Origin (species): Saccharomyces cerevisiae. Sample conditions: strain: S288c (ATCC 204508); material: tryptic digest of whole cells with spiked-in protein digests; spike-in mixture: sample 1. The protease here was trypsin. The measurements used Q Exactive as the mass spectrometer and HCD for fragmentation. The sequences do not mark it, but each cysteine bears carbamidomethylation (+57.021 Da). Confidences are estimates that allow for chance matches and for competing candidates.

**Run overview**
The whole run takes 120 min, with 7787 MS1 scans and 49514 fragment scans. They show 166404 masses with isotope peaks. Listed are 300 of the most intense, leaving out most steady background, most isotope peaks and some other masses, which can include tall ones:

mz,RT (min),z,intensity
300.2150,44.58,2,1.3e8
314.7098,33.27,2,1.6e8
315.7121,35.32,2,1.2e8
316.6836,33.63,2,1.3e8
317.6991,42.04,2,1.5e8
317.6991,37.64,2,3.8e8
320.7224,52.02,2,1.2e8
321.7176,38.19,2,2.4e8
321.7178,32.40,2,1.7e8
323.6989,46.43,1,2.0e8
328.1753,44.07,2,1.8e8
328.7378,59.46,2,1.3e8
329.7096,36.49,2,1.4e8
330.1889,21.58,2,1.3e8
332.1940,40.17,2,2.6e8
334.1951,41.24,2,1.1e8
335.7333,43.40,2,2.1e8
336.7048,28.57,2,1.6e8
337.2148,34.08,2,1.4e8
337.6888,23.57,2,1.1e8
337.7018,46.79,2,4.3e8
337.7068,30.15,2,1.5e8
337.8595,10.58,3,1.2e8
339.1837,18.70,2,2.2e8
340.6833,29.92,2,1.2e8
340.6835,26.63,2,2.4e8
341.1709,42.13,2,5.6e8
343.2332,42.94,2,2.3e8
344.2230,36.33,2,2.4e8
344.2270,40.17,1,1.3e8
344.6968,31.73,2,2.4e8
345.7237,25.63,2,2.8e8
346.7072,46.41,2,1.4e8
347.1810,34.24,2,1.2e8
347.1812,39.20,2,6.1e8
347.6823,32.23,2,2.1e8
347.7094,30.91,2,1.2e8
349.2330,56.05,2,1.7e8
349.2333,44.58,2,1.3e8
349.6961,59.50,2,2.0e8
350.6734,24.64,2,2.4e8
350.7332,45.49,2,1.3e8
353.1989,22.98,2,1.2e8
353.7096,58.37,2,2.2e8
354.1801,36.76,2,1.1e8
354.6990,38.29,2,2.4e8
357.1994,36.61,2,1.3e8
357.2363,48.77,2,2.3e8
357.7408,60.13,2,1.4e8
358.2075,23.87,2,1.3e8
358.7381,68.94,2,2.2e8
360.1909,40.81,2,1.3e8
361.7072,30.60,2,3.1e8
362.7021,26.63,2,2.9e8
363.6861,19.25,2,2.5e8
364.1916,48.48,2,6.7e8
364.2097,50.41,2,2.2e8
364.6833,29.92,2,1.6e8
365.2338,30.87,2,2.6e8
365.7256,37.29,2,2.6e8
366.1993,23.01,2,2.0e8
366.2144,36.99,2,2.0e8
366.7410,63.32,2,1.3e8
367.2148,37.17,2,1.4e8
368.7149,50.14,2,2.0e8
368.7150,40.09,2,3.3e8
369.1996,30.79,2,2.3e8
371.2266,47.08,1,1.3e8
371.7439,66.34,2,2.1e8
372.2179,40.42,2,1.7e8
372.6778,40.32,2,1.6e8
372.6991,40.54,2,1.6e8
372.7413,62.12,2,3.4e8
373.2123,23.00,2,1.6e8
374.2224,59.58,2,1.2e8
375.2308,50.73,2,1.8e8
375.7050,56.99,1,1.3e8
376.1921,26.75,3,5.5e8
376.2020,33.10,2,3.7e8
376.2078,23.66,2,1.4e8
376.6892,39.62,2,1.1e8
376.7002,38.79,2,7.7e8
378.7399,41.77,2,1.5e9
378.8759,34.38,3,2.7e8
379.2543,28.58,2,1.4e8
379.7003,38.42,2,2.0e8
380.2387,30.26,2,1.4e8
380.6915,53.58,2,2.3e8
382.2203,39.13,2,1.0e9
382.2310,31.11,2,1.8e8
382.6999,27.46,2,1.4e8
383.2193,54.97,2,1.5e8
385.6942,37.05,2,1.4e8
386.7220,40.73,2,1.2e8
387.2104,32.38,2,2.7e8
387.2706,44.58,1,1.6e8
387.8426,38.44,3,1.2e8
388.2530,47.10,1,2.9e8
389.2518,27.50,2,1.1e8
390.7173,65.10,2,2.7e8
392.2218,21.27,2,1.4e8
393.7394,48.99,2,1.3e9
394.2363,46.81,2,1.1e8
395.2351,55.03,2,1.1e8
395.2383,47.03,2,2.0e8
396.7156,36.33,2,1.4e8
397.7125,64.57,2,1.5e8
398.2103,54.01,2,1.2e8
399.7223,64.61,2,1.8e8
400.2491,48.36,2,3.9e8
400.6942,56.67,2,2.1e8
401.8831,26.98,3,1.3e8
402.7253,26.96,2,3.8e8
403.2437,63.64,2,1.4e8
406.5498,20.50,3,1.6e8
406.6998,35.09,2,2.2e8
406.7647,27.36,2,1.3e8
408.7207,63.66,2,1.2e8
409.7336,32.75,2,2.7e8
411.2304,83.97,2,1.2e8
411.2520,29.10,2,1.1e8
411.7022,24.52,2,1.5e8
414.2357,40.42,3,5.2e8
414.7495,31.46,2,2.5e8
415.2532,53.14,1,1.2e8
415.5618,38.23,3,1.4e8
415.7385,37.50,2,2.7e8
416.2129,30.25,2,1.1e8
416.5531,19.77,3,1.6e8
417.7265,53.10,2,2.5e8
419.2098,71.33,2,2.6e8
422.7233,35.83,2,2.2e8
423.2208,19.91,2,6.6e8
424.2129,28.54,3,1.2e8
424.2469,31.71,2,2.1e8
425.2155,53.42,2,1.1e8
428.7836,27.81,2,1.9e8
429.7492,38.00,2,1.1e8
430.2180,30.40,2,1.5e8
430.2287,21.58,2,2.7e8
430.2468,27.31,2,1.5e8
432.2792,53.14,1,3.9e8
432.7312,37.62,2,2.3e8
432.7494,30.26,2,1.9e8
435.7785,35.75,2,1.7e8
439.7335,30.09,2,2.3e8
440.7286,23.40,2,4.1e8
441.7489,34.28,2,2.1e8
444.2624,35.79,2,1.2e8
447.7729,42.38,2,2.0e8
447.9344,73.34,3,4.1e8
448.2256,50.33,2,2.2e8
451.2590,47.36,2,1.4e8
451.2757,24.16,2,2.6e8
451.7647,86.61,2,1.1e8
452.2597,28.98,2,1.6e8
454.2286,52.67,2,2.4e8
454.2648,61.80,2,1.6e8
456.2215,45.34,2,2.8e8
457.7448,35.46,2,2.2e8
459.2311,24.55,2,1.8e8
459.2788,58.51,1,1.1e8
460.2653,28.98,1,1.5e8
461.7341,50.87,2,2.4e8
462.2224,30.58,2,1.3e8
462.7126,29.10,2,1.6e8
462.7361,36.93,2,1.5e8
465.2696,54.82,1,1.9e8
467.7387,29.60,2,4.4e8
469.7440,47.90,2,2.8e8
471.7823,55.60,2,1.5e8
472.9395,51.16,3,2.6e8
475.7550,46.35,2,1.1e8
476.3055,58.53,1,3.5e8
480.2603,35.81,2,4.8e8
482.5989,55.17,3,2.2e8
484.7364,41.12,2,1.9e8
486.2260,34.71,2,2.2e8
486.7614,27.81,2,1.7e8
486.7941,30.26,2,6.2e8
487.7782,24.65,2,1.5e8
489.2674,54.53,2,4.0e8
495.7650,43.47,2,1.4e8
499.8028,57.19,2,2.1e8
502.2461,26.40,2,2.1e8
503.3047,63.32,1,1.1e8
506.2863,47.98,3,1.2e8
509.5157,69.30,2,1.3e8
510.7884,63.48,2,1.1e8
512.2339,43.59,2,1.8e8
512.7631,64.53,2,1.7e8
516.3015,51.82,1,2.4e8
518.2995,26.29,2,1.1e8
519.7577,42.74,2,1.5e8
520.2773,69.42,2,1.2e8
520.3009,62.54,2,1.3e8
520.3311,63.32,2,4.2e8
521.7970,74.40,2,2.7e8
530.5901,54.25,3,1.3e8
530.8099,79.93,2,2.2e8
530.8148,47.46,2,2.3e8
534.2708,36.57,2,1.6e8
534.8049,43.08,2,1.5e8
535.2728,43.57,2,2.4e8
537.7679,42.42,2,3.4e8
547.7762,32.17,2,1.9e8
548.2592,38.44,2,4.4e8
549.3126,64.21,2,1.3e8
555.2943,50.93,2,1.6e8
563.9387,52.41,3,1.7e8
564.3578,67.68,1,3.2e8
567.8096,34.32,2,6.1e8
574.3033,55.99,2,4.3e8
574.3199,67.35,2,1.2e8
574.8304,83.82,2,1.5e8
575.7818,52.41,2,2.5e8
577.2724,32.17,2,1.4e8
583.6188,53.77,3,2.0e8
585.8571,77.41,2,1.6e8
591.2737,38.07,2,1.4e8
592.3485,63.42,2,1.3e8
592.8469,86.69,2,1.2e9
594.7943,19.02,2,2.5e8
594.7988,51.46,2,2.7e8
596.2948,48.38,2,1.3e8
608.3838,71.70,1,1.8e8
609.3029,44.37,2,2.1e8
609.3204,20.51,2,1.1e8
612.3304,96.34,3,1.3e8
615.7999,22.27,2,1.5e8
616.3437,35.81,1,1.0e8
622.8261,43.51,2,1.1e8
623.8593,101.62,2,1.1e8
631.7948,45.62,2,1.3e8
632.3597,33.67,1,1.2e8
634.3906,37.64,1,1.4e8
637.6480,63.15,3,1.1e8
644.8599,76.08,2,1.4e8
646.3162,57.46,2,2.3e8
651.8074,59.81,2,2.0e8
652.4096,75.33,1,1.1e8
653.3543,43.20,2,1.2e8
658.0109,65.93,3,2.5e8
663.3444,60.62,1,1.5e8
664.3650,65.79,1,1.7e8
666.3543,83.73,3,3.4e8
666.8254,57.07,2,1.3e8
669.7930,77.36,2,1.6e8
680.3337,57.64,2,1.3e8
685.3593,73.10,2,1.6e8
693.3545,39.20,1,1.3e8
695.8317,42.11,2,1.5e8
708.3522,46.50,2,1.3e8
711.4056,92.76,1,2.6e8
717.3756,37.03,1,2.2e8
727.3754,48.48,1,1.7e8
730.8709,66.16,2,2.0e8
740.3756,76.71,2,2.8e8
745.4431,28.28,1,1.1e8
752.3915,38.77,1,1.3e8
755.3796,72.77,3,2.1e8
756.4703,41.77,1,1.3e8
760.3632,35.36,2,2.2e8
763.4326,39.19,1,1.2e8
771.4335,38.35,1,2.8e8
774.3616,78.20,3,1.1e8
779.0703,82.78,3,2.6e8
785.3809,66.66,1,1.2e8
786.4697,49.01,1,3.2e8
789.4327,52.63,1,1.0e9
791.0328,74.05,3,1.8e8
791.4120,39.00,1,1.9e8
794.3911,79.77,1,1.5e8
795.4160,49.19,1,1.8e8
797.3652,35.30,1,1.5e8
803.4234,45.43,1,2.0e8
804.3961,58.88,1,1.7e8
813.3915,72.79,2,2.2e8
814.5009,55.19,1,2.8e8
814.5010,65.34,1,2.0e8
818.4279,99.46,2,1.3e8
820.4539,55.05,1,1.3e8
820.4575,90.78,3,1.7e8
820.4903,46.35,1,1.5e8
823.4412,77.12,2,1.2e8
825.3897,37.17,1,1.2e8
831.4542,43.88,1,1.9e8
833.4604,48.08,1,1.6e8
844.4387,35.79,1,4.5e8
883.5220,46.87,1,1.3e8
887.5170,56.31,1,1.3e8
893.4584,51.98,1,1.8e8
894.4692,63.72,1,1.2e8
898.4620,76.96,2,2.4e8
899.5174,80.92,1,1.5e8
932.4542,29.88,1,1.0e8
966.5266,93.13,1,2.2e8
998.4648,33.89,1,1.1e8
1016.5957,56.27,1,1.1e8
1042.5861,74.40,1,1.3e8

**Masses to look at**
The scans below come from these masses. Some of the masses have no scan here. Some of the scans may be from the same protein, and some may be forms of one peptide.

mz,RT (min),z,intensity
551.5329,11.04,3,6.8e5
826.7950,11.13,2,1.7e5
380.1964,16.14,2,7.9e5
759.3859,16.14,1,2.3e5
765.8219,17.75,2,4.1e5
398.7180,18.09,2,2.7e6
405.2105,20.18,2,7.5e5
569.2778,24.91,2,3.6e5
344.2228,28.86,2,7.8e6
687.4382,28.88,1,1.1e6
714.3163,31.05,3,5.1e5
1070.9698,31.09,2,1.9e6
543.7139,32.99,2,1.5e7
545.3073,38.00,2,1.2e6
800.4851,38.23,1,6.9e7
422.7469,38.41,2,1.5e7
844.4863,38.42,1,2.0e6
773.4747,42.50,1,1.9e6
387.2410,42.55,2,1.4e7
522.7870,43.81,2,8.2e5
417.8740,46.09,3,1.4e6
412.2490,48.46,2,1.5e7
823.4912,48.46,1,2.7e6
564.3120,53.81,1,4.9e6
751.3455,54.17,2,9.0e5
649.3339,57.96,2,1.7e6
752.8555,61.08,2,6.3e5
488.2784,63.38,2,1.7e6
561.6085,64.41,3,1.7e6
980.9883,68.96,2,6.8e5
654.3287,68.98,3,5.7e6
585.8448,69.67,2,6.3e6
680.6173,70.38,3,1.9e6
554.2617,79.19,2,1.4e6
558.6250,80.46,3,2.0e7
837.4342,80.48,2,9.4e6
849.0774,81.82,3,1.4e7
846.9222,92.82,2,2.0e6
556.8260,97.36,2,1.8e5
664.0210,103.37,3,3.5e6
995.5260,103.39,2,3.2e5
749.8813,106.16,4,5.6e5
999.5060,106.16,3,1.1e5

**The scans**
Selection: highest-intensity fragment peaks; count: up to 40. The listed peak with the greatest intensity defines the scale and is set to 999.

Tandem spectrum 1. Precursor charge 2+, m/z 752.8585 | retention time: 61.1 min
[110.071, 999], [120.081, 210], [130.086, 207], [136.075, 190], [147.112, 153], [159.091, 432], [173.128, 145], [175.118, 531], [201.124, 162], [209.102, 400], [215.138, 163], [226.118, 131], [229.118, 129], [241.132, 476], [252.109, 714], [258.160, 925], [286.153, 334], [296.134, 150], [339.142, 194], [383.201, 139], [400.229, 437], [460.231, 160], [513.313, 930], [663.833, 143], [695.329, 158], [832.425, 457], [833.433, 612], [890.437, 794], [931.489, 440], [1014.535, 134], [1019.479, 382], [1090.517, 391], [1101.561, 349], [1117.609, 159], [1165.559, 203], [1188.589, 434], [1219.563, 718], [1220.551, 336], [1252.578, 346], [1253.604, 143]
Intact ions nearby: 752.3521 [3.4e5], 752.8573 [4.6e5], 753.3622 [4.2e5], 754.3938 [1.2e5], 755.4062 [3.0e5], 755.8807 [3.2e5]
Ions assigned: {"258.160": "a2", "890.437": "y9", "1219.563": "y12", "833.433": "y8", "175.118": "y1", "159.091": "immonium W", "1090.517": "y11", "1019.479": "y10", "286.153": "b2", "136.075": "immonium Y", "460.231": "y5"}
Proposed peptides:
  WVEAEGPLYGNGGR: 99%
From: Phospholipid:diacylglycerol acyltransferase (LRO1, P40345)

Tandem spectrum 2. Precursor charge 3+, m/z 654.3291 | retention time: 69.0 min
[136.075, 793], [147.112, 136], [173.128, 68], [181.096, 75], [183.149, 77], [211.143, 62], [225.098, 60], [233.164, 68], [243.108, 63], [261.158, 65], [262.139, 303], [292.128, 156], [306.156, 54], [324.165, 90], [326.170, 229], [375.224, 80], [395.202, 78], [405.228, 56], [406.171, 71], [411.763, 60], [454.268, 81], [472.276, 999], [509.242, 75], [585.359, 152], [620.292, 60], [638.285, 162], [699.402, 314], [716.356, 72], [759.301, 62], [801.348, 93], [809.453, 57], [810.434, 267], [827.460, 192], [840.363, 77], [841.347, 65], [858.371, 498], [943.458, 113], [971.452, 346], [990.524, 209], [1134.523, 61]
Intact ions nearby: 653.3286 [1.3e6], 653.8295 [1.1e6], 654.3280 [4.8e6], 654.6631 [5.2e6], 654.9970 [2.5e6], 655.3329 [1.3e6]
Ions assigned: {"472.276": "y4", "136.075": "immonium Y", "858.371": "b8", "971.452": "b9", "699.402": "y6", "262.139": "y2", "810.434": "y7-NH3", "326.170": "int(PLD)", "990.524": "y8", "827.460": "y7", "638.285": "b6", "292.128": "int(YQ)", "585.359": "y5", "147.112": "y1", "943.458": "a9", "801.348": "b7", "324.165": "b3", "454.268": "y4-H2O", "375.224": "y3", "395.202": "b4", "183.149": "int(LP-CO)", "840.363": "b8-H2O", "509.242": "b5", "406.171": "int(YQN)", "841.347": "b8-NH3", "243.108": "int(QN)", "211.143": "int(LP)", "1134.523": "b10", "225.098": "int(SH)", "809.453": "y7-H2O", "405.228": "y7-H2O++", "306.156": "b3-H2O"}
Proposed peptides:
  VSHANEYGLYQNLPLDK: 99%
From: Glutathione reductase (GLR1, P41921)

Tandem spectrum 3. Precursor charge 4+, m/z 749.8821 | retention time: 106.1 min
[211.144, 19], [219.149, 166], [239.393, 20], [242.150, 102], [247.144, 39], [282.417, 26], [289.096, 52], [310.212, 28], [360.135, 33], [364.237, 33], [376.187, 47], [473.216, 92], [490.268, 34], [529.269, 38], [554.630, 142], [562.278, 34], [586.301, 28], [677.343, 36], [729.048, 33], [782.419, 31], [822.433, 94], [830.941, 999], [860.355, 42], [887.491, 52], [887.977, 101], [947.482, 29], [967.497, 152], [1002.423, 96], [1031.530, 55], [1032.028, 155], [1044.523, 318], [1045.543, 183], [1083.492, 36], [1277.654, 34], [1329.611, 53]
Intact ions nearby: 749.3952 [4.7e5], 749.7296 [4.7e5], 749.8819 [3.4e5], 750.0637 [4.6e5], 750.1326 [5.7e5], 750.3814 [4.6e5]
Ions assigned: {"1044.523": "y10", "219.149": "a2", "1002.423": "b9", "473.216": "b8++", "1329.611": "b12", "376.187": "int(LDF)", "247.144": "b2", "1083.492": "b10-H2O", "1277.654": "y12-NH3", "562.278": "y5", "947.482": "y9"}
Proposed peptides:
  FVCVGHNMGVLDFILLHPVANTGTEQK: 90%
From: Ribosome assembly protein SQT1 (SQT1, P35184)

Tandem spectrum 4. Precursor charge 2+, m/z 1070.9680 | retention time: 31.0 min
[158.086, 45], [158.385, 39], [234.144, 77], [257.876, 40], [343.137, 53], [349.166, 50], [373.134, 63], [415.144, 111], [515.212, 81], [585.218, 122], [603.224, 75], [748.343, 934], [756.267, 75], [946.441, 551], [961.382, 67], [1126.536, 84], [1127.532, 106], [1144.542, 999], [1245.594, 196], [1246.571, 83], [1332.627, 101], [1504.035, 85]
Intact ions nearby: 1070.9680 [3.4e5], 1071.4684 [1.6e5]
Ions assigned: {"1144.542": "y11", "748.343": "y7", "946.441": "y9", "1245.594": "y12", "415.144": "b4-H2O", "1127.532": "y11-NH3", "1332.627": "y13", "1126.536": "y11-H2O", "234.144": "y2", "603.224": "b6-H2O", "349.166": "y3"}
Proposed peptides:
  ETSDSTSTSTPTPTPSTNDSK: 90%
From: Eukaryotic initiation factor 4F subunit p150 (TIF4631, P39935)

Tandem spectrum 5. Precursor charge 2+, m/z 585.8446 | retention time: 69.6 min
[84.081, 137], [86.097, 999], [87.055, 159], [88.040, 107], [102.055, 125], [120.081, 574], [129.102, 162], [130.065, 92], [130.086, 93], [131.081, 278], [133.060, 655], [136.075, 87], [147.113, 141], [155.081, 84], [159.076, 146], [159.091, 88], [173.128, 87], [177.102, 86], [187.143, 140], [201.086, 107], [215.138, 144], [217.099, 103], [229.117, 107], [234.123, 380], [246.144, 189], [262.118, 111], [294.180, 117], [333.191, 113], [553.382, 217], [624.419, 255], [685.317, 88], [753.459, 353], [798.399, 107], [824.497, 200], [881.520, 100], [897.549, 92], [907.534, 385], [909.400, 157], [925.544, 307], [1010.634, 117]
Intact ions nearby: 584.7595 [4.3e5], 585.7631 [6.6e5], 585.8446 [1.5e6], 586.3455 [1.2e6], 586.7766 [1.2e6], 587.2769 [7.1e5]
Ions assigned: {"86.097": "immonium L/I", "133.060": "y1", "907.534": "b9-H2O", "753.459": "b7", "925.544": "b9", "624.419": "b6", "553.382": "b5", "824.497": "b8", "246.144": "y2", "87.055": "immonium N", "215.138": "int(TL)", "187.143": "int(TL-CO)", "102.055": "immonium E", "229.117": "y2-NH3", "201.086": "int(AE)", "897.549": "a9"}
Proposed peptides:
  RLIGIAEATLN: 99%
From: Protein transport protein SEC31 (SEC31, P38968)

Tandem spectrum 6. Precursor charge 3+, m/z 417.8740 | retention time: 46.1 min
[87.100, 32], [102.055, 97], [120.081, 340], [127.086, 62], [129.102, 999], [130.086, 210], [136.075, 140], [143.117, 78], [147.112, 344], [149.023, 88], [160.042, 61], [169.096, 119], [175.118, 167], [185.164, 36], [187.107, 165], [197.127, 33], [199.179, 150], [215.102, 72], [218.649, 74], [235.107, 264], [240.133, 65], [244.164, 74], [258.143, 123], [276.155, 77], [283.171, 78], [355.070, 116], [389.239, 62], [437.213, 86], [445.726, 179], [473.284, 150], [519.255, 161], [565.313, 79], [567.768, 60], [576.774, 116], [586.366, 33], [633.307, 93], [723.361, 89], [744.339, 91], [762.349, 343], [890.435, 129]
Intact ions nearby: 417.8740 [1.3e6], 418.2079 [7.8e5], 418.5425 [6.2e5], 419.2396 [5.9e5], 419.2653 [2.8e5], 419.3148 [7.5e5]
Ions assigned: {"129.102": "y1-H2O", "147.112": "y1", "762.349": "y6", "120.081": "immonium F", "130.086": "y1-NH3", "445.726": "y7++", "187.107": "a2", "519.255": "y8++", "258.143": "y2-H2O", "576.774": "y9++", "102.055": "immonium E", "633.307": "y5", "744.339": "y6-H2O", "437.213": "y7-NH3++", "276.155": "y2", "215.102": "b2", "389.239": "y3", "567.768": "y9-H2O++"}
Proposed peptides:
  VDFKEDELEK: 99%
From: Nucleolar protein 12 (NOP12, Q08208)

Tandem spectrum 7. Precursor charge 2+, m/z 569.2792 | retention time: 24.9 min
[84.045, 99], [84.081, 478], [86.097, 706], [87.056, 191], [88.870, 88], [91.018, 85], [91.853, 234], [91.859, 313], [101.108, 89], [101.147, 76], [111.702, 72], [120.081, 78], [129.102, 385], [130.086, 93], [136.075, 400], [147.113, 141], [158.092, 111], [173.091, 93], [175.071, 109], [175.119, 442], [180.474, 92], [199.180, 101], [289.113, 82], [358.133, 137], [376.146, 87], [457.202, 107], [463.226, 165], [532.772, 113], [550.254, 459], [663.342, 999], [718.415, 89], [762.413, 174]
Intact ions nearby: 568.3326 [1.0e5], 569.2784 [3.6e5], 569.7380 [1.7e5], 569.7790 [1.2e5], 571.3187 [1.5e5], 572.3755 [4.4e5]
Ions assigned: {"663.342": "y7", "86.097": "immonium L/I", "550.254": "y6", "175.119": "y1", "87.056": "immonium N", "762.413": "y8", "463.226": "y5", "358.133": "b4-H2O", "158.092": "y1-NH3", "175.071": "b2", "457.202": "b5-H2O", "376.146": "b4", "289.113": "b3"}
Proposed peptides:
  SSNSVLSGGSSR: 99%
From: Helicase SEN1 (SEN1, Q00416)

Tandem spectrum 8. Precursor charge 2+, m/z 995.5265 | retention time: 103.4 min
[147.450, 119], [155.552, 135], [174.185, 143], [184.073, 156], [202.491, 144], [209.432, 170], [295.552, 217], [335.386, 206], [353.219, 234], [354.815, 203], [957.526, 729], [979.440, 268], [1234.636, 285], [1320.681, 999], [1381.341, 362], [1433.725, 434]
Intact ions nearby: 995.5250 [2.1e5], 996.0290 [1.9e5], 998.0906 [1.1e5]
Ions assigned: {"1320.681": "y11", "957.526": "y8", "1433.725": "y12", "353.219": "b4-H2O"}
Proposed peptides:
  VASIWLSEFPDLEDKLK: 60%
  anything else: 40%
From: Protein transport protein SEC31 (SEC31, P38968), if the peptide is right

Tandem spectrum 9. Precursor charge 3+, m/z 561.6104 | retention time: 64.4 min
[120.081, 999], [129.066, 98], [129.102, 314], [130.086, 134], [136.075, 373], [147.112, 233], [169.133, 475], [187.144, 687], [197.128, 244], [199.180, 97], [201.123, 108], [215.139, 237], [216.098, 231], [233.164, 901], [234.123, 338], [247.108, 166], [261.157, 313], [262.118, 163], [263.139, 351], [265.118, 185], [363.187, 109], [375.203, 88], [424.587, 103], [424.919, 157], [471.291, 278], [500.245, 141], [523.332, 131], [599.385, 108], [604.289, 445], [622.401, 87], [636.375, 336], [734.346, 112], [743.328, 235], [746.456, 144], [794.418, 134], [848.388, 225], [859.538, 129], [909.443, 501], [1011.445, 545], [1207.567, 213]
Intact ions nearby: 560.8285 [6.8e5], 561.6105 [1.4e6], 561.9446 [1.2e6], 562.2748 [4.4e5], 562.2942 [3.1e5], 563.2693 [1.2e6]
Ions assigned: {"120.081": "immonium F", "233.164": "a2", "187.144": "int(IT-CO)", "1011.445": "y8", "169.133": "int(PV-CO)", "604.289": "y10++", "136.075": "immonium Y", "263.139": "int(VY)", "129.102": "y1-H2O", "261.157": "b2", "197.128": "int(PV)", "215.139": "int(IT)", "147.112": "y1", "216.098": "int(TN)", "848.388": "y7", "1207.567": "y10", "500.245": "y4", "130.086": "y1-NH3", "734.346": "y6", "363.187": "y3"}
Proposed peptides:
  FITNPVYNSFHSEK: 99%
From: Protein PBN1 (PBN1, P25580)

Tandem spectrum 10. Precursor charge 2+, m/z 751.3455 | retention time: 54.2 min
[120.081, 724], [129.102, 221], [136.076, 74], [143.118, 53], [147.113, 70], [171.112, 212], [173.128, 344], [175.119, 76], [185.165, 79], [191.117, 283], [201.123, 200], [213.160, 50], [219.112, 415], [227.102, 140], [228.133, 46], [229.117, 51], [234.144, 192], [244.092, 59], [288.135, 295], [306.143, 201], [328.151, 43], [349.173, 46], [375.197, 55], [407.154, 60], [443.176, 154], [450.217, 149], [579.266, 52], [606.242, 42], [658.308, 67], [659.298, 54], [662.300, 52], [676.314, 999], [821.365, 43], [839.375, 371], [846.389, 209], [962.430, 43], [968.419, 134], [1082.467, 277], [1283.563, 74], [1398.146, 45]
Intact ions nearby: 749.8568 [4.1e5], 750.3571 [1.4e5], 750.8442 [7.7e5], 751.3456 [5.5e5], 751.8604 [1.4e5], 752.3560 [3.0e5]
Ions assigned: nothing assigned
Proposed peptides: none found

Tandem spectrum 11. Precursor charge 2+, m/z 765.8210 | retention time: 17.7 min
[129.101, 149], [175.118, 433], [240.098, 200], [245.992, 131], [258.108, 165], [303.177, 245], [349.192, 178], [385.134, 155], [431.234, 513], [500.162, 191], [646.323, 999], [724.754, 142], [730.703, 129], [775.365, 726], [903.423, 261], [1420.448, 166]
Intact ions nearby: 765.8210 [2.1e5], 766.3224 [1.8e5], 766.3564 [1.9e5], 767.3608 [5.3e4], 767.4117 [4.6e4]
Ions assigned: {"646.323": "y5", "775.365": "y6", "431.234": "y3", "175.118": "y1", "903.423": "y7", "303.177": "y2", "240.098": "int(QE-H2O)", "500.162": "b5", "258.108": "int(QE)", "385.134": "b4"}
Proposed peptides:
  (-17.03)-QTGDDQQESQQQR: 99%
From: Eukaryotic initiation factor 4F subunit p150 (TIF4631, P39935)

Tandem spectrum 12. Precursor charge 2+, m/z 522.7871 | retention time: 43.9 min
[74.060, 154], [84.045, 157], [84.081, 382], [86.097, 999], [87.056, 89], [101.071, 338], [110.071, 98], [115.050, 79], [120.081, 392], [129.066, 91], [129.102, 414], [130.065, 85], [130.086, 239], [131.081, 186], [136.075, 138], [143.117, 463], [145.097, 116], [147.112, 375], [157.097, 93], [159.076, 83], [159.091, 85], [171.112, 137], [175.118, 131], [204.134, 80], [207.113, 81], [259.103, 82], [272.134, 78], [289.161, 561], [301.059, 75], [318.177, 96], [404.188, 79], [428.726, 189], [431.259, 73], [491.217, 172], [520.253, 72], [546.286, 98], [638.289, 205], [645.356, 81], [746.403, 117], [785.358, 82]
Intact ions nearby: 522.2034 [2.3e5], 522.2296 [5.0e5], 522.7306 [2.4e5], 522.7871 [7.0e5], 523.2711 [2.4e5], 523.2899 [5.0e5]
Ions assigned: {"86.097": "immonium L/I", "143.117": "a2", "129.102": "y1-H2O", "84.081": "immonium K-NH3", "147.112": "y1", "101.071": "immonium Q", "130.086": "y1-NH3", "428.726": "y8-H2O++", "84.045": "immonium Q-NH3", "74.060": "immonium T", "171.112": "b2", "746.403": "y7", "546.286": "y5", "318.177": "y3", "87.056": "immonium N", "645.356": "y6", "204.134": "y2", "431.259": "y4"}
Proposed peptides:
  GIQTVDINGK: 99%
From: Helicase SEN1 (SEN1, Q00416)

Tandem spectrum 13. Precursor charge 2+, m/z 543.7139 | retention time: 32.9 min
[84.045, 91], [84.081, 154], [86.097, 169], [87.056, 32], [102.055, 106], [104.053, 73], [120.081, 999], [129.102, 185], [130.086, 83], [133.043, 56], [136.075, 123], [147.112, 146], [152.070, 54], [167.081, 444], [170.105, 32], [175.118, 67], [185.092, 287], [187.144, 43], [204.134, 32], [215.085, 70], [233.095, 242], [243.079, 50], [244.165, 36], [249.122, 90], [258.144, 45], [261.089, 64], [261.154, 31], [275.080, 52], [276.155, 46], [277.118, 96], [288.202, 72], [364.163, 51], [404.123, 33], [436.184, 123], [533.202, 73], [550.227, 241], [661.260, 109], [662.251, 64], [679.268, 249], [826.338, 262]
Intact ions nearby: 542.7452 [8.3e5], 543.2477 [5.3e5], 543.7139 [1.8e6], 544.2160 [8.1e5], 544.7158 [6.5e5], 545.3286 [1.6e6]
Ions assigned: {"120.081": "immonium F", "826.338": "y6", "679.268": "y5", "233.095": "a2", "550.227": "y4", "129.102": "y1-H2O", "84.081": "immonium K-NH3", "147.112": "y1", "436.184": "y3", "661.260": "y5-H2O", "102.055": "a1", "277.118": "int(FE)", "84.045": "immonium E-H2O", "249.122": "int(FE-CO)", "130.086": "y1-NH3", "533.202": "y4-NH3", "104.053": "immonium M", "261.089": "b2", "133.043": "immonium C(cam)", "275.080": "int(NC)", "243.079": "b2-H2O", "276.155": "y2", "258.144": "y2-H2O", "404.123": "int(ENC)", "87.056": "immonium N"}
Proposed peptides:
  EMFENCEK: 99%
From: SEC14 cytosolic factor (SEC14, P24280)

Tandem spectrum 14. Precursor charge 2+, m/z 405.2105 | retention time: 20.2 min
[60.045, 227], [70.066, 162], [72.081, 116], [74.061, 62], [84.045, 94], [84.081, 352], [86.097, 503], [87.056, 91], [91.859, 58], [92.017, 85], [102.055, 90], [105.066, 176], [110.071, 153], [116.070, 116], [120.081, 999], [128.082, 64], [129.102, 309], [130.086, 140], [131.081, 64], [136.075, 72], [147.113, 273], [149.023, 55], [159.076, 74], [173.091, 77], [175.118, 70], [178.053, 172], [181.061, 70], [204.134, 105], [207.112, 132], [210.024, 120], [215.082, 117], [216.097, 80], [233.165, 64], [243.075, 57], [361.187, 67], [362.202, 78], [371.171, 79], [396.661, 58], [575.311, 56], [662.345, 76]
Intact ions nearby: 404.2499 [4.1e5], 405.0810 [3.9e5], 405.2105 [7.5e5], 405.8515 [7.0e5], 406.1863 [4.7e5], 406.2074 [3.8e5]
Ions assigned: {"120.081": "immonium F", "84.081": "immonium K-NH3", "129.102": "y1-H2O", "147.113": "y1", "60.045": "immonium S", "130.086": "y1-NH3", "207.112": "a2", "72.081": "immonium V", "204.134": "y2", "87.056": "immonium N", "216.097": "int(GTG)", "362.202": "y4", "173.091": "y4-NH3++", "662.345": "y7", "74.061": "immonium T", "575.311": "y6"}
Proposed peptides:
  FSNVGTGK: 99%
From: Actin patches distal protein 1 (APD1, P38281)

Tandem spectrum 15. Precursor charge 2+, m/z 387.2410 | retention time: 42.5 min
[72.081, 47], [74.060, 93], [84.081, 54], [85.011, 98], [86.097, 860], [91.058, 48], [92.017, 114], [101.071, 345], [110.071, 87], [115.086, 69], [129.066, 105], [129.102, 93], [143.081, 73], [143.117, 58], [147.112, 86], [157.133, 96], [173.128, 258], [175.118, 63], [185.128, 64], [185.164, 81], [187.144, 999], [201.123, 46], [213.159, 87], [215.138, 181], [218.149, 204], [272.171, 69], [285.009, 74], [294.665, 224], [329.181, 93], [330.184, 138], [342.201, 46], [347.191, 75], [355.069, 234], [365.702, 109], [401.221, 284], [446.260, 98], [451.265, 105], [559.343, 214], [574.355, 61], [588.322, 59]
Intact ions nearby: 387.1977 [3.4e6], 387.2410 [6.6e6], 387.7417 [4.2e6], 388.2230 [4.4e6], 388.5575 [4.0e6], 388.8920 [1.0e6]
Ions assigned: {"187.144": "a2", "86.097": "immonium L/I", "559.343": "y5", "218.149": "y2", "215.138": "b2", "446.260": "y4", "129.102": "y1-H2O", "74.060": "a1", "329.181": "y3-H2O", "213.159": "int(LV)", "147.112": "y1", "185.164": "int(LV-CO)", "347.191": "y3", "84.081": "immonium K-NH3", "72.081": "immonium V", "201.123": "y2-NH3", "342.201": "int(LVE)"}
Proposed peptides:
  TLLVEAK: 99%
From: Glutathione reductase (GLR1, P41921)

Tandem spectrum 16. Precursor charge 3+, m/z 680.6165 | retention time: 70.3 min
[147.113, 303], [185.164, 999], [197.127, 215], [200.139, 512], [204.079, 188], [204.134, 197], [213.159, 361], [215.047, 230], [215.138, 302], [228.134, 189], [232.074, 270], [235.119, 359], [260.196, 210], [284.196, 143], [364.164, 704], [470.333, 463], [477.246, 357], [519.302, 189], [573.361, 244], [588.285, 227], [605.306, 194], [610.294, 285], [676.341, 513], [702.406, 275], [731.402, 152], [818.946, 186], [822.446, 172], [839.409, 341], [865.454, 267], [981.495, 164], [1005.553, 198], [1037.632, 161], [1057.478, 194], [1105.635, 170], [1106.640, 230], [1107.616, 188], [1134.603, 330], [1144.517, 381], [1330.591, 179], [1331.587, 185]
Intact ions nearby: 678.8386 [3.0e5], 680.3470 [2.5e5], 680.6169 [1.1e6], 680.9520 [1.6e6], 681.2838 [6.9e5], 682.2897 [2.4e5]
Ions assigned: {"364.164": "y3", "676.341": "y6", "1144.517": "y10", "477.246": "y4", "839.409": "y7", "147.113": "y1", "232.074": "b2", "588.285": "y5-NH3", "204.134": "y2", "605.306": "y5", "1057.478": "y9", "204.079": "a2", "1331.587": "y11 13C", "1330.591": "y11"}
Proposed peptides:
  ACDEPHWSSMYAQLCGK: 99%
From: Eukaryotic initiation factor 4F subunit p150 (TIF4631, P39935) (or a close relative)

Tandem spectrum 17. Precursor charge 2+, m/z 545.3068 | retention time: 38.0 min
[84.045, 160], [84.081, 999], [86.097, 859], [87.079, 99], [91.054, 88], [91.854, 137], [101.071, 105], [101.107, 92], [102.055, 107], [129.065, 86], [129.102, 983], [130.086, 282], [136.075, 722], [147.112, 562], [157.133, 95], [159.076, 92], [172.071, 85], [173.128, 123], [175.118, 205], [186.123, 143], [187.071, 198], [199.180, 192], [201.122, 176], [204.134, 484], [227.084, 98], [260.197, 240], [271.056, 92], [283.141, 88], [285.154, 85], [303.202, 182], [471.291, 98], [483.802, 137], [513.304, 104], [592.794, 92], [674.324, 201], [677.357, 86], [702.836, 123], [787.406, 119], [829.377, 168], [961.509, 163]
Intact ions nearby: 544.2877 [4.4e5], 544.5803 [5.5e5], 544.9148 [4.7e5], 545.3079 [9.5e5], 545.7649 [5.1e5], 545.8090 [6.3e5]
Ions assigned: {"84.081": "immonium K-NH3", "129.102": "y1-H2O", "86.097": "immonium L/I", "147.112": "y1", "204.134": "y2", "130.086": "y1-NH3", "674.324": "b6", "303.202": "y3", "961.509": "y9", "186.123": "b2", "787.406": "b7", "101.107": "a1", "283.141": "b3-NH3", "677.357": "y6", "285.154": "int(GNL)"}
Proposed peptides:
  KGNLTCIVGK: 99%
From: Metal resistance protein YCF1 (YCF1, P39109)

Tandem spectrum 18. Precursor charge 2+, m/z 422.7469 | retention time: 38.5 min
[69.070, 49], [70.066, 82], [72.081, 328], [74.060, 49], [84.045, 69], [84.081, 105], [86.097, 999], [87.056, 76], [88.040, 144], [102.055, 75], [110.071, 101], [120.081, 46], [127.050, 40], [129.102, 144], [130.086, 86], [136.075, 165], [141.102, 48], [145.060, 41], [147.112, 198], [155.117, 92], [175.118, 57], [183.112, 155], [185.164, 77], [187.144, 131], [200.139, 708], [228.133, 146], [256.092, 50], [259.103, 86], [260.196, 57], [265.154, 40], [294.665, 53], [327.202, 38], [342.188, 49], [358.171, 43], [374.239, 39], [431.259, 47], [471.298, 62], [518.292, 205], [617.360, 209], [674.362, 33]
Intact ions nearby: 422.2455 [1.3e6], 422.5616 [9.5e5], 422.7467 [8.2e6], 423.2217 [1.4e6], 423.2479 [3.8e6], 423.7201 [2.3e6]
Ions assigned: {"86.097": "immonium L/I", "200.139": "a2", "72.081": "immonium V", "617.360": "y6", "518.292": "y5", "147.112": "y1", "228.133": "b2", "129.102": "y1-H2O", "84.081": "immonium K-NH3", "130.086": "y1-NH3", "259.103": "int(SGN)", "87.056": "a1", "260.196": "y2", "431.259": "y4", "358.171": "int(VSGN)", "145.060": "int(SG)", "127.050": "int(SG-H2O)", "374.239": "y3", "327.202": "b3"}
Proposed peptides:
  NLVSGNIK: 98%
From: Protein transport protein SEC31 (SEC31, P38968)

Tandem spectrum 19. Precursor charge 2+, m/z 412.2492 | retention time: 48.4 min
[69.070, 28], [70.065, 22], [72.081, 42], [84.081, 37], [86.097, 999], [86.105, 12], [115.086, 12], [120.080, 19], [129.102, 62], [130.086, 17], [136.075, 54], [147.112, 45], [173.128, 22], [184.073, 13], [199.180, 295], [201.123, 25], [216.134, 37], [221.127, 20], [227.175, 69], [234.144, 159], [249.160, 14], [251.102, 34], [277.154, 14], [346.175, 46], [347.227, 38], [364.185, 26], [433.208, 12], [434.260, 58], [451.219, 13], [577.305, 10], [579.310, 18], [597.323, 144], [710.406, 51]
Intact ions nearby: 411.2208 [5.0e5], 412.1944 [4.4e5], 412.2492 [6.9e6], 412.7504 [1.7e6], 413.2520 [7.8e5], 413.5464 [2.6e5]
Ions assigned: {"86.097": "immonium L/I", "199.180": "a2", "234.144": "y2", "597.323": "y5", "227.175": "b2", "129.102": "y1-H2O", "434.260": "y4", "136.075": "immonium Y", "710.406": "y6", "346.175": "int(LYS-H2O)", "147.112": "y1", "347.227": "y3", "84.081": "immonium K-NH3", "216.134": "y2-H2O", "251.102": "int(YS)", "364.185": "int(LYS)", "201.123": "int(SI)", "173.128": "int(SI-CO)", "579.310": "y5-H2O", "130.086": "y1-NH3", "277.154": "int(LY)", "249.160": "int(LY-CO)", "451.219": "int(YSIS)"}
Proposed peptides:
  ILYSISK: 99%
From: Protein transport protein SEC31 (SEC31, P38968)

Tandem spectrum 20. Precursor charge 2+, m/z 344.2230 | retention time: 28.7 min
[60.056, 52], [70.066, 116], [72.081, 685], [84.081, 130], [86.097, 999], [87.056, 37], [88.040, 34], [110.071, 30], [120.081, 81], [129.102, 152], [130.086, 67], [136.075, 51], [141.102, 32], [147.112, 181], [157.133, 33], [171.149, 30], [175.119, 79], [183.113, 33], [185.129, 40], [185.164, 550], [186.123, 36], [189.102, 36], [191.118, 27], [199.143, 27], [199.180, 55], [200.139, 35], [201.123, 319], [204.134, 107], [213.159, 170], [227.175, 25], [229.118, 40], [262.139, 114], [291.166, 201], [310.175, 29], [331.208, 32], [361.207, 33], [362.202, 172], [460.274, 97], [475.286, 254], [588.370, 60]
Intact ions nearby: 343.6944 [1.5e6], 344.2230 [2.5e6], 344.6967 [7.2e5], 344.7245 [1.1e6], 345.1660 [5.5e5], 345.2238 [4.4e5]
Ions assigned: {"86.097": "immonium L/I", "72.081": "immonium V", "185.164": "a2", "475.286": "y5", "291.166": "y3", "147.112": "y1", "362.202": "y4", "213.159": "b2", "129.102": "y1-H2O", "84.081": "immonium K-NH3", "204.134": "y2", "130.086": "y1-NH3", "588.370": "y6", "199.180": "int(LI-CO)", "185.129": "int(IA)", "186.123": "y2-H2O", "157.133": "int(IA-CO)", "227.175": "int(LI)"}
Proposed peptides:
  VLIASGK: 99%
From: Protein transport protein SEC31 (SEC31, P38968)

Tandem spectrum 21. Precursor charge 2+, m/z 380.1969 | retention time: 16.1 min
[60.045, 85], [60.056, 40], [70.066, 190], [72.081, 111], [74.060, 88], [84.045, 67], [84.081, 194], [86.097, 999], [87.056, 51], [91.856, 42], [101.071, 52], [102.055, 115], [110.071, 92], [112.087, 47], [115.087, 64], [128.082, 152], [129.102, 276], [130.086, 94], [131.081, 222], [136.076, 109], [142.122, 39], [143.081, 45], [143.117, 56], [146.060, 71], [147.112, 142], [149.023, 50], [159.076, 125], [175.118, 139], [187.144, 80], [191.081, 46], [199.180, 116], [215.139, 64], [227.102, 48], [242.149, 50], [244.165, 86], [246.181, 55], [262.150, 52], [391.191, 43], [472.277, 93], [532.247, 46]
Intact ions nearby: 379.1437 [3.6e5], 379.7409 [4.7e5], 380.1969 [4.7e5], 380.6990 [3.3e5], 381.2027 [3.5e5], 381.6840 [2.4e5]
Ions assigned: {"129.102": "y1-H2O", "131.081": "a2", "84.081": "immonium K-NH3", "70.066": "immonium P", "147.112": "y1", "159.076": "b2", "102.055": "immonium E", "72.081": "immonium V", "130.086": "y1-NH3", "472.277": "y4", "60.045": "a1", "84.045": "immonium E-H2O", "246.181": "y2"}
Proposed peptides:
  SAEPEVK: 90%
From: Eukaryotic initiation factor 4F subunit p150 (TIF4631, P39935)

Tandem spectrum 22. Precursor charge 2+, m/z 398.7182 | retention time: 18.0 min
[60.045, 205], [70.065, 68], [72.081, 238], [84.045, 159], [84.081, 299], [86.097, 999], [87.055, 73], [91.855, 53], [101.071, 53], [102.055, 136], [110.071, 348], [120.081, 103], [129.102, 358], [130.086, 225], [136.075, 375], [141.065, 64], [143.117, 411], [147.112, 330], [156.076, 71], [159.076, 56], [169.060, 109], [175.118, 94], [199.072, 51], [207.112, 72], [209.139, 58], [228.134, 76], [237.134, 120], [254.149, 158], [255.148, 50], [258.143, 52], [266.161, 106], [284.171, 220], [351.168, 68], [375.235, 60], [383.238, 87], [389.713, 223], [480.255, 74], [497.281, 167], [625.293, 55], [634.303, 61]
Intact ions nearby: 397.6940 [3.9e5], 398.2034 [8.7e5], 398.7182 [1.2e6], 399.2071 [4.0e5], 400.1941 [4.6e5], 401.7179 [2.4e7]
Ions assigned: {"86.097": "immonium L/I", "129.102": "y1-H2O", "110.071": "immonium H", "147.112": "y1", "84.081": "immonium K-NH3", "72.081": "immonium V", "130.086": "y1-NH3", "389.713": "precursor-H2O++", "284.171": "y2", "497.281": "y4", "84.045": "immonium E-H2O", "102.055": "a1", "237.134": "int(VH)", "169.060": "b2-H2O", "266.161": "y2-H2O", "383.238": "y3", "228.134": "int(IN)", "480.255": "y4-NH3", "87.055": "immonium N", "209.139": "int(VH-CO)", "159.076": "a2"}
Proposed peptides:
  EGINVHK: 99%
From: Glutathione reductase (GLR1, P41921)

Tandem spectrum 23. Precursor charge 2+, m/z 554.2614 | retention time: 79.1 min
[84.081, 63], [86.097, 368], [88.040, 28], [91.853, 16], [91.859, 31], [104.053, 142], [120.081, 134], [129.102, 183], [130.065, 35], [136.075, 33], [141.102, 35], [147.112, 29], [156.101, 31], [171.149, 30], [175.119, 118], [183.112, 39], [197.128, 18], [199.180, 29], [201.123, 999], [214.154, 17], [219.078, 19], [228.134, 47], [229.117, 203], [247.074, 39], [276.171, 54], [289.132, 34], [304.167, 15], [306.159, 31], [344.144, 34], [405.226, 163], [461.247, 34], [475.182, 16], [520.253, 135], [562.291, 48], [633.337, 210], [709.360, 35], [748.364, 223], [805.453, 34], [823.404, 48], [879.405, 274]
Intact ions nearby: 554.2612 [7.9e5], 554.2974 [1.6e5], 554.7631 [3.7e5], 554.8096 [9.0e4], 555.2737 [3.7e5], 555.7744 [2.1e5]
Ions assigned: {"201.123": "a2", "86.097": "immonium L/I", "879.405": "y7", "748.364": "y6", "633.337": "y5", "229.117": "b2", "405.226": "y3", "104.053": "immonium M", "520.253": "y4", "175.119": "y1", "247.074": "int(MD)", "344.144": "int(DID)", "289.132": "y2-NH3", "306.159": "y2", "88.040": "a1", "219.078": "int(MD-CO)", "475.182": "b4"}
Proposed peptides:
  DIMDIDVMR: 99%
From: Actin patches distal protein 1 (APD1, P38281)

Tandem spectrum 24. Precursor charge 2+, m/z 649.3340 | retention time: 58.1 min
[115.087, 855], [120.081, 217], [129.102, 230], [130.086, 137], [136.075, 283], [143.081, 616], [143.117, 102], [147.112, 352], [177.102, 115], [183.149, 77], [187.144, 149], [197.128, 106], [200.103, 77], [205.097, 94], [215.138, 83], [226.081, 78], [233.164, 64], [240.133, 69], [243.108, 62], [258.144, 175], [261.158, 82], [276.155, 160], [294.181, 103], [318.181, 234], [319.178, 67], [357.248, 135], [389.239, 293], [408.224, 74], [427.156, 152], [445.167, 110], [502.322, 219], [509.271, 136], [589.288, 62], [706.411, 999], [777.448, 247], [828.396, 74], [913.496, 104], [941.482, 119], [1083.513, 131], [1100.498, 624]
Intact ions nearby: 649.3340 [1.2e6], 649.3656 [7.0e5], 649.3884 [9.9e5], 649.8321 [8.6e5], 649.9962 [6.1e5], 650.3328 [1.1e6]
Ions assigned: {"147.112": "y1", "129.102": "y1-H2O", "120.081": "immonium F", "187.144": "a2", "130.086": "y1-NH3", "1083.513": "y10", "197.128": "b2-H2O", "294.181": "y2", "215.138": "b2"}
Proposed peptides:
  LTANTESLSSFK: 90%
From: 23 kDa U4/U6.U5 small nuclear ribonucleoprotein component (SNU23, Q12368)

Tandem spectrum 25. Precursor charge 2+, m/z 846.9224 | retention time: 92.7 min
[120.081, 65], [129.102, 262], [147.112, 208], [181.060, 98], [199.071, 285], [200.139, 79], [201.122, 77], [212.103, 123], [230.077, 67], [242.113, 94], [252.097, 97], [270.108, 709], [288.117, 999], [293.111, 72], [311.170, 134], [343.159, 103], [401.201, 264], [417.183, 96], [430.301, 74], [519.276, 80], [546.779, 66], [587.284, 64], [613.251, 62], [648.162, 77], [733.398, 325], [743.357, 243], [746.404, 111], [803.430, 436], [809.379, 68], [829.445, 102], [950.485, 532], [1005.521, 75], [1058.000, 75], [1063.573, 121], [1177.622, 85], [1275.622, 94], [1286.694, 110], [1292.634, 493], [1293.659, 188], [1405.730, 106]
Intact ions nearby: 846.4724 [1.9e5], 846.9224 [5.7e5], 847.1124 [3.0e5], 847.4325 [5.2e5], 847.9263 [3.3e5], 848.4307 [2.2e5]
Ions assigned: {"288.117": "b3", "270.108": "b3-H2O", "950.485": "y8", "1292.634": "y11", "803.430": "y7", "199.071": "b2-H2O", "401.201": "b4", "129.102": "y1-H2O", "743.357": "b7", "147.112": "y1", "1063.573": "y9", "746.404": "y6", "1405.730": "y12", "343.159": "int(IDN)", "1275.622": "y11-NH3", "1177.622": "y10", "519.276": "y4", "230.077": "int(DN)", "120.081": "immonium F", "613.251": "b6-NH3"}
Proposed peptides:
  (+42.01)-SSAIDNLFGNIDEKK: 99%
From: Nucleolar protein 12 (NOP12, Q08208)

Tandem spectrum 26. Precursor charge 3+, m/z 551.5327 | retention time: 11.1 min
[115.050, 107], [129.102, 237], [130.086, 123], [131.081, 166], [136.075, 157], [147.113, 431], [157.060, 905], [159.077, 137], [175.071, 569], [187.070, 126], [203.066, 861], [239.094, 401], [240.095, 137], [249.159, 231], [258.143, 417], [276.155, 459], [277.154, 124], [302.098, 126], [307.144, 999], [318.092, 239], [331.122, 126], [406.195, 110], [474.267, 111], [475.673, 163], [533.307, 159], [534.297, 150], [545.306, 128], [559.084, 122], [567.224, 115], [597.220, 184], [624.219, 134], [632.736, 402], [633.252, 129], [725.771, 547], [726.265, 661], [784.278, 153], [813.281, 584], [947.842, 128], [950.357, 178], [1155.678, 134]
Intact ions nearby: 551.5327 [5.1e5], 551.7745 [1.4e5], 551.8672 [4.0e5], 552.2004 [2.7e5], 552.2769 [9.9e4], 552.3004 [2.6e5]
Ions assigned: {"307.144": "y2", "203.066": "b2", "726.265": "y6", "813.281": "y7", "175.071": "a2", "725.771": "y13++", "147.113": "y1", "632.736": "y11++", "318.092": "b3", "129.102": "y1-H2O", "597.220": "y10++", "950.357": "y8", "475.673": "y8++", "159.077": "int(DA-CO)", "624.219": "y11-NH3++", "302.098": "int(DDA)", "187.070": "int(DA)", "130.086": "y1-NH3"}
Proposed peptides:
  SDDAANEHSCSGDCK: 99%
From: Actin patches distal protein 1 (APD1, P38281)

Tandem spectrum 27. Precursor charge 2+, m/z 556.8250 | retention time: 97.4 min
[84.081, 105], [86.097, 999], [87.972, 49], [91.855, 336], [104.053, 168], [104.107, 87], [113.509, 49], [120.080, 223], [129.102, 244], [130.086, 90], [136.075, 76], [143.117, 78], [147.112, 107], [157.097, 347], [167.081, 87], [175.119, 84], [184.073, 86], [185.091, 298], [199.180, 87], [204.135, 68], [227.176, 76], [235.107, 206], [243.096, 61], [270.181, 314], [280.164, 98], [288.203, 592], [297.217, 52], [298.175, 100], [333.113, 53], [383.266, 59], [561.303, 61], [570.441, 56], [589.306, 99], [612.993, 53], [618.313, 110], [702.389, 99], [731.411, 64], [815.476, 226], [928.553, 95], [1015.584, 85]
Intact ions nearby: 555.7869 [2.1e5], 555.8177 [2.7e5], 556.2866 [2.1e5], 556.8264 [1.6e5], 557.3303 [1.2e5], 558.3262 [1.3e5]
Ions assigned: {"86.097": "immonium L/I", "288.203": "y2", "157.097": "a2", "270.181": "a3", "185.091": "b2", "815.476": "y6", "298.175": "b3", "702.389": "y5", "589.306": "y4", "280.164": "b3-H2O", "928.553": "y7", "199.180": "int(IL-CO)", "167.081": "b2-H2O", "1015.584": "y8", "175.119": "y1", "227.176": "int(IL)"}
Proposed peptides:
  PSILIWDLR: 99%
From: Protein transport protein SEC31 (SEC31, P38968)

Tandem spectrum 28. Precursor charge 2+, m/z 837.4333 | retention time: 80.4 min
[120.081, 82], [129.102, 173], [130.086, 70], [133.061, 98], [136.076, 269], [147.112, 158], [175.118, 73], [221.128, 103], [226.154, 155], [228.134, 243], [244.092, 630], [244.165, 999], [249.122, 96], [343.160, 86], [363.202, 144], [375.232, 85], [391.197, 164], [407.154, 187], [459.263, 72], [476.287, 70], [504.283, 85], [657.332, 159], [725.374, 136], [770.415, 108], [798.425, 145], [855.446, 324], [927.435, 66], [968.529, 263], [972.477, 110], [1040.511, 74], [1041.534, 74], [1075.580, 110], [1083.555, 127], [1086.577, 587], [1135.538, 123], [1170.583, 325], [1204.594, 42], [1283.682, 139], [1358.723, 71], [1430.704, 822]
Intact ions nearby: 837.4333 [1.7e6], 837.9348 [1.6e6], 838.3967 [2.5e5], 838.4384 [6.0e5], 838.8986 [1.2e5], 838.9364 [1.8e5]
Ions assigned: {"244.165": "y2", "1430.704": "b13", "1170.583": "y10", "855.446": "y7", "136.076": "immonium Y", "968.529": "y8", "228.134": "b3", "129.102": "y1-H2O", "391.197": "b4", "147.112": "y1", "226.154": "y2-H2O", "798.425": "y6", "363.202": "a4", "1283.682": "y11", "1083.555": "y9", "504.283": "b5", "476.287": "a5", "130.086": "y1-NH3"}
Proposed peptides:
  GGLYLSDIGPWRDPK: 99%
From: SEC14 cytosolic factor (SEC14, P24280)

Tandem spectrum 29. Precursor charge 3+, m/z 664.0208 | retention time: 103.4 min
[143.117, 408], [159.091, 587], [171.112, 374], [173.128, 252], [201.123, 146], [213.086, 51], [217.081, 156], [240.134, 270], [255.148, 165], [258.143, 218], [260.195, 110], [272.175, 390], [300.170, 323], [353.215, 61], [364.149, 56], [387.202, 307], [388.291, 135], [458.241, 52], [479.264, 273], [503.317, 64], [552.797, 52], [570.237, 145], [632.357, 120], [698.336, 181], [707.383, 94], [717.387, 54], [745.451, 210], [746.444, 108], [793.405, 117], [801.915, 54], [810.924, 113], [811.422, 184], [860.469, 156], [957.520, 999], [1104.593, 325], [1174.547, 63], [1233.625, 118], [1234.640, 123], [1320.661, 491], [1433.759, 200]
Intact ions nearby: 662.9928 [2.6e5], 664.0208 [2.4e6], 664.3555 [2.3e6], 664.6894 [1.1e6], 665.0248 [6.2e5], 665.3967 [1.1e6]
Ions assigned: {"957.520": "y8", "159.091": "immonium W", "1320.661": "y11", "143.117": "a2", "272.175": "int(IW-CO)", "171.112": "b2", "1104.593": "y9", "300.170": "int(IW)", "387.202": "int(SIW)", "479.264": "y8++", "240.134": "b3-H2O", "173.128": "int(SI-CO)", "258.143": "b3", "745.451": "y6", "1433.759": "y12", "698.336": "int(PDLEDK)", "860.469": "y7", "217.081": "int(SE)", "201.123": "int(SI)", "570.237": "int(PDLED)", "388.291": "y3", "632.357": "y5", "1233.625": "y10", "260.195": "y2", "503.317": "y4", "353.215": "b4-H2O", "364.149": "int(SEF)", "552.797": "y9++", "458.241": "int(ASIW)", "213.086": "int(PD)"}
Proposed peptides:
  VASIWLSEFPDLEDKLK: 99%
From: Protein transport protein SEC31 (SEC31, P38968)

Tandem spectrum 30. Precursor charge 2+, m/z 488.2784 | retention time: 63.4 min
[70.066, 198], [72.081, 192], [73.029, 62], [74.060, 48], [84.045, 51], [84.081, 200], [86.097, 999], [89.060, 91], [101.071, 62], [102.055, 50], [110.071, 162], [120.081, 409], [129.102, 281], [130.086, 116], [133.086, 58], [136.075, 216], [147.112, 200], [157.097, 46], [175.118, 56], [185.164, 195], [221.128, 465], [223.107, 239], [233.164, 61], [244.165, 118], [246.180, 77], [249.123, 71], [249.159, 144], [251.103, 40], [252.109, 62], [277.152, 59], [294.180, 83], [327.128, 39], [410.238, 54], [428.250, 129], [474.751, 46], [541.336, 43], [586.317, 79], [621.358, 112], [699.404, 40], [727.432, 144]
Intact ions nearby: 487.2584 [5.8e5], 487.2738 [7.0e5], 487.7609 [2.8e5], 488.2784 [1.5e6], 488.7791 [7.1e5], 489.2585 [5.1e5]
Ions assigned: {"86.097": "immonium L/I", "221.128": "a2", "120.081": "immonium F", "129.102": "y1-H2O", "84.081": "immonium K-NH3", "147.112": "y1", "70.066": "immonium P", "72.081": "immonium V", "727.432": "y7", "428.250": "y4", "244.165": "y2", "130.086": "y1-NH3", "249.123": "b2", "410.238": "y4-H2O", "74.060": "a1", "541.336": "y5"}
Proposed peptides:
  TFSVLPSPK: 99%
From: Tubulin beta chain (TUB2, P02557)

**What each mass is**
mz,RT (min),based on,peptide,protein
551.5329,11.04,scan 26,SDDAANEHSCSGDCK,APD1
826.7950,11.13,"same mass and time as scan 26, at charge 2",SDDAANEHSCSGDCK,APD1
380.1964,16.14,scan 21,SAEPEVK,TIF4631
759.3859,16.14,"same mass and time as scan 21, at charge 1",SAEPEVK,TIF4631
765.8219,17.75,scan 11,(-17.03)-QTGDDQQESQQQR,TIF4631
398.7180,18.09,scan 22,EGINVHK,GLR1
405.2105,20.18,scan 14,FSNVGTGK,APD1
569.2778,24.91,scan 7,SSNSVLSGGSSR,SEN1
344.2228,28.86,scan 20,VLIASGK,SEC31
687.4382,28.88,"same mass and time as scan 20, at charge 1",VLIASGK,SEC31
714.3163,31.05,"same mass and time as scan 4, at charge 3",ETSDSTSTSTPTPTPSTNDSK,TIF4631
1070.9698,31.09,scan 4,ETSDSTSTSTPTPTPSTNDSK,TIF4631
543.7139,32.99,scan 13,EMFENCEK,SEC14
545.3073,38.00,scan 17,KGNLTCIVGK,YCF1
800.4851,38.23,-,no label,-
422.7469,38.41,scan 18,NLVSGNIK,SEC31
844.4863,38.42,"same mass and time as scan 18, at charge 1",NLVSGNIK,SEC31
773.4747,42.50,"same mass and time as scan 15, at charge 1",TLLVEAK,GLR1
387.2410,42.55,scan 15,TLLVEAK,GLR1
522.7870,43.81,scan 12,GIQTVDINGK,SEN1
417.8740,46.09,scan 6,VDFKEDELEK,NOP12
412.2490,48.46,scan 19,ILYSISK,SEC31
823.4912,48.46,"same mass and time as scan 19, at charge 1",ILYSISK,SEC31
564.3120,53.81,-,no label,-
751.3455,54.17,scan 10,no label,-
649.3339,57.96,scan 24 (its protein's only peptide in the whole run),LTANTESLSSFK,SNU23 (rests on one peptide)
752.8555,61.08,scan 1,WVEAEGPLYGNGGR,LRO1
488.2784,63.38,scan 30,TFSVLPSPK,TUB2
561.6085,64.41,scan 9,FITNPVYNSFHSEK,PBN1
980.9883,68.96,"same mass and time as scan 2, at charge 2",VSHANEYGLYQNLPLDK,GLR1
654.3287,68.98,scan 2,VSHANEYGLYQNLPLDK,GLR1
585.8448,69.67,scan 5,RLIGIAEATLN,SEC31
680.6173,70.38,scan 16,ACDEPHWSSMYAQLCGK,TIF4631 (or a close relative)
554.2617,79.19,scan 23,DIMDIDVMR,APD1
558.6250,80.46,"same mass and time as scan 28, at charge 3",GGLYLSDIGPWRDPK,SEC14
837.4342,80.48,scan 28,GGLYLSDIGPWRDPK,SEC14
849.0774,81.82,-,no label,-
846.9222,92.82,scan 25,(+42.01)-SSAIDNLFGNIDEKK,NOP12
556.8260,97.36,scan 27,PSILIWDLR,SEC31
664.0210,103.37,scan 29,VASIWLSEFPDLEDKLK,SEC31
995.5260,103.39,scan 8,VASIWLSEFPDLEDKLK (uncertain),"SEC31, if the peptide is right"
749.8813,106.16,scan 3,FVCVGHNMGVLDFILLHPVANTGTEQK,SQT1
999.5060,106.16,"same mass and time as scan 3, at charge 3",FVCVGHNMGVLDFILLHPVANTGTEQK,SQT1

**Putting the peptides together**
- Scans 2, 15 and 22: 3 peptides of Glutathione reductase (GLR1, P41921). These scans cover residues 49-55, 82-98 and 251-257 of its 483 residues.
- Scans 4, 11, 16 and 21: 4 peptides of Eukaryotic initiation factor 4F subunit p150 (TIF4631, P39935). These scans cover residues 22-34, 172-192, 267-273 and 656-672 of its 952 residues. 1 of the peptides could also come from a close relative.
- Scans 5, 18, 19, 20, 27 and 29: 6 peptides of Protein transport protein SEC31 (SEC31, P38968). These scans cover residues 235-243, 517-524, 572-578, 644-660, 740-746 and 1263-1273 of its 1273 residues. Scan 8 may belong here too.
- Scans 6 and 25: 2 peptides of Nucleolar protein 12 (NOP12, Q08208). These scans cover residues 2-16 and 136-145 of its 459 residues.
- Scans 7 and 12: 2 peptides of Helicase SEN1 (SEN1, Q00416). These scans cover residues 1078-1087 and 2113-2124 of its 2231 residues.
- Scans 13 and 28: 2 peptides of SEC14 cytosolic factor (SEC14, P24280). These scans cover residues 74-81 and 275-289 of its 304 residues.
- Scans 14, 23 and 26: 3 peptides of Actin patches distal protein 1 (APD1, P38281). These scans cover residues 35-49, 117-124 and 136-144 of its 316 residues.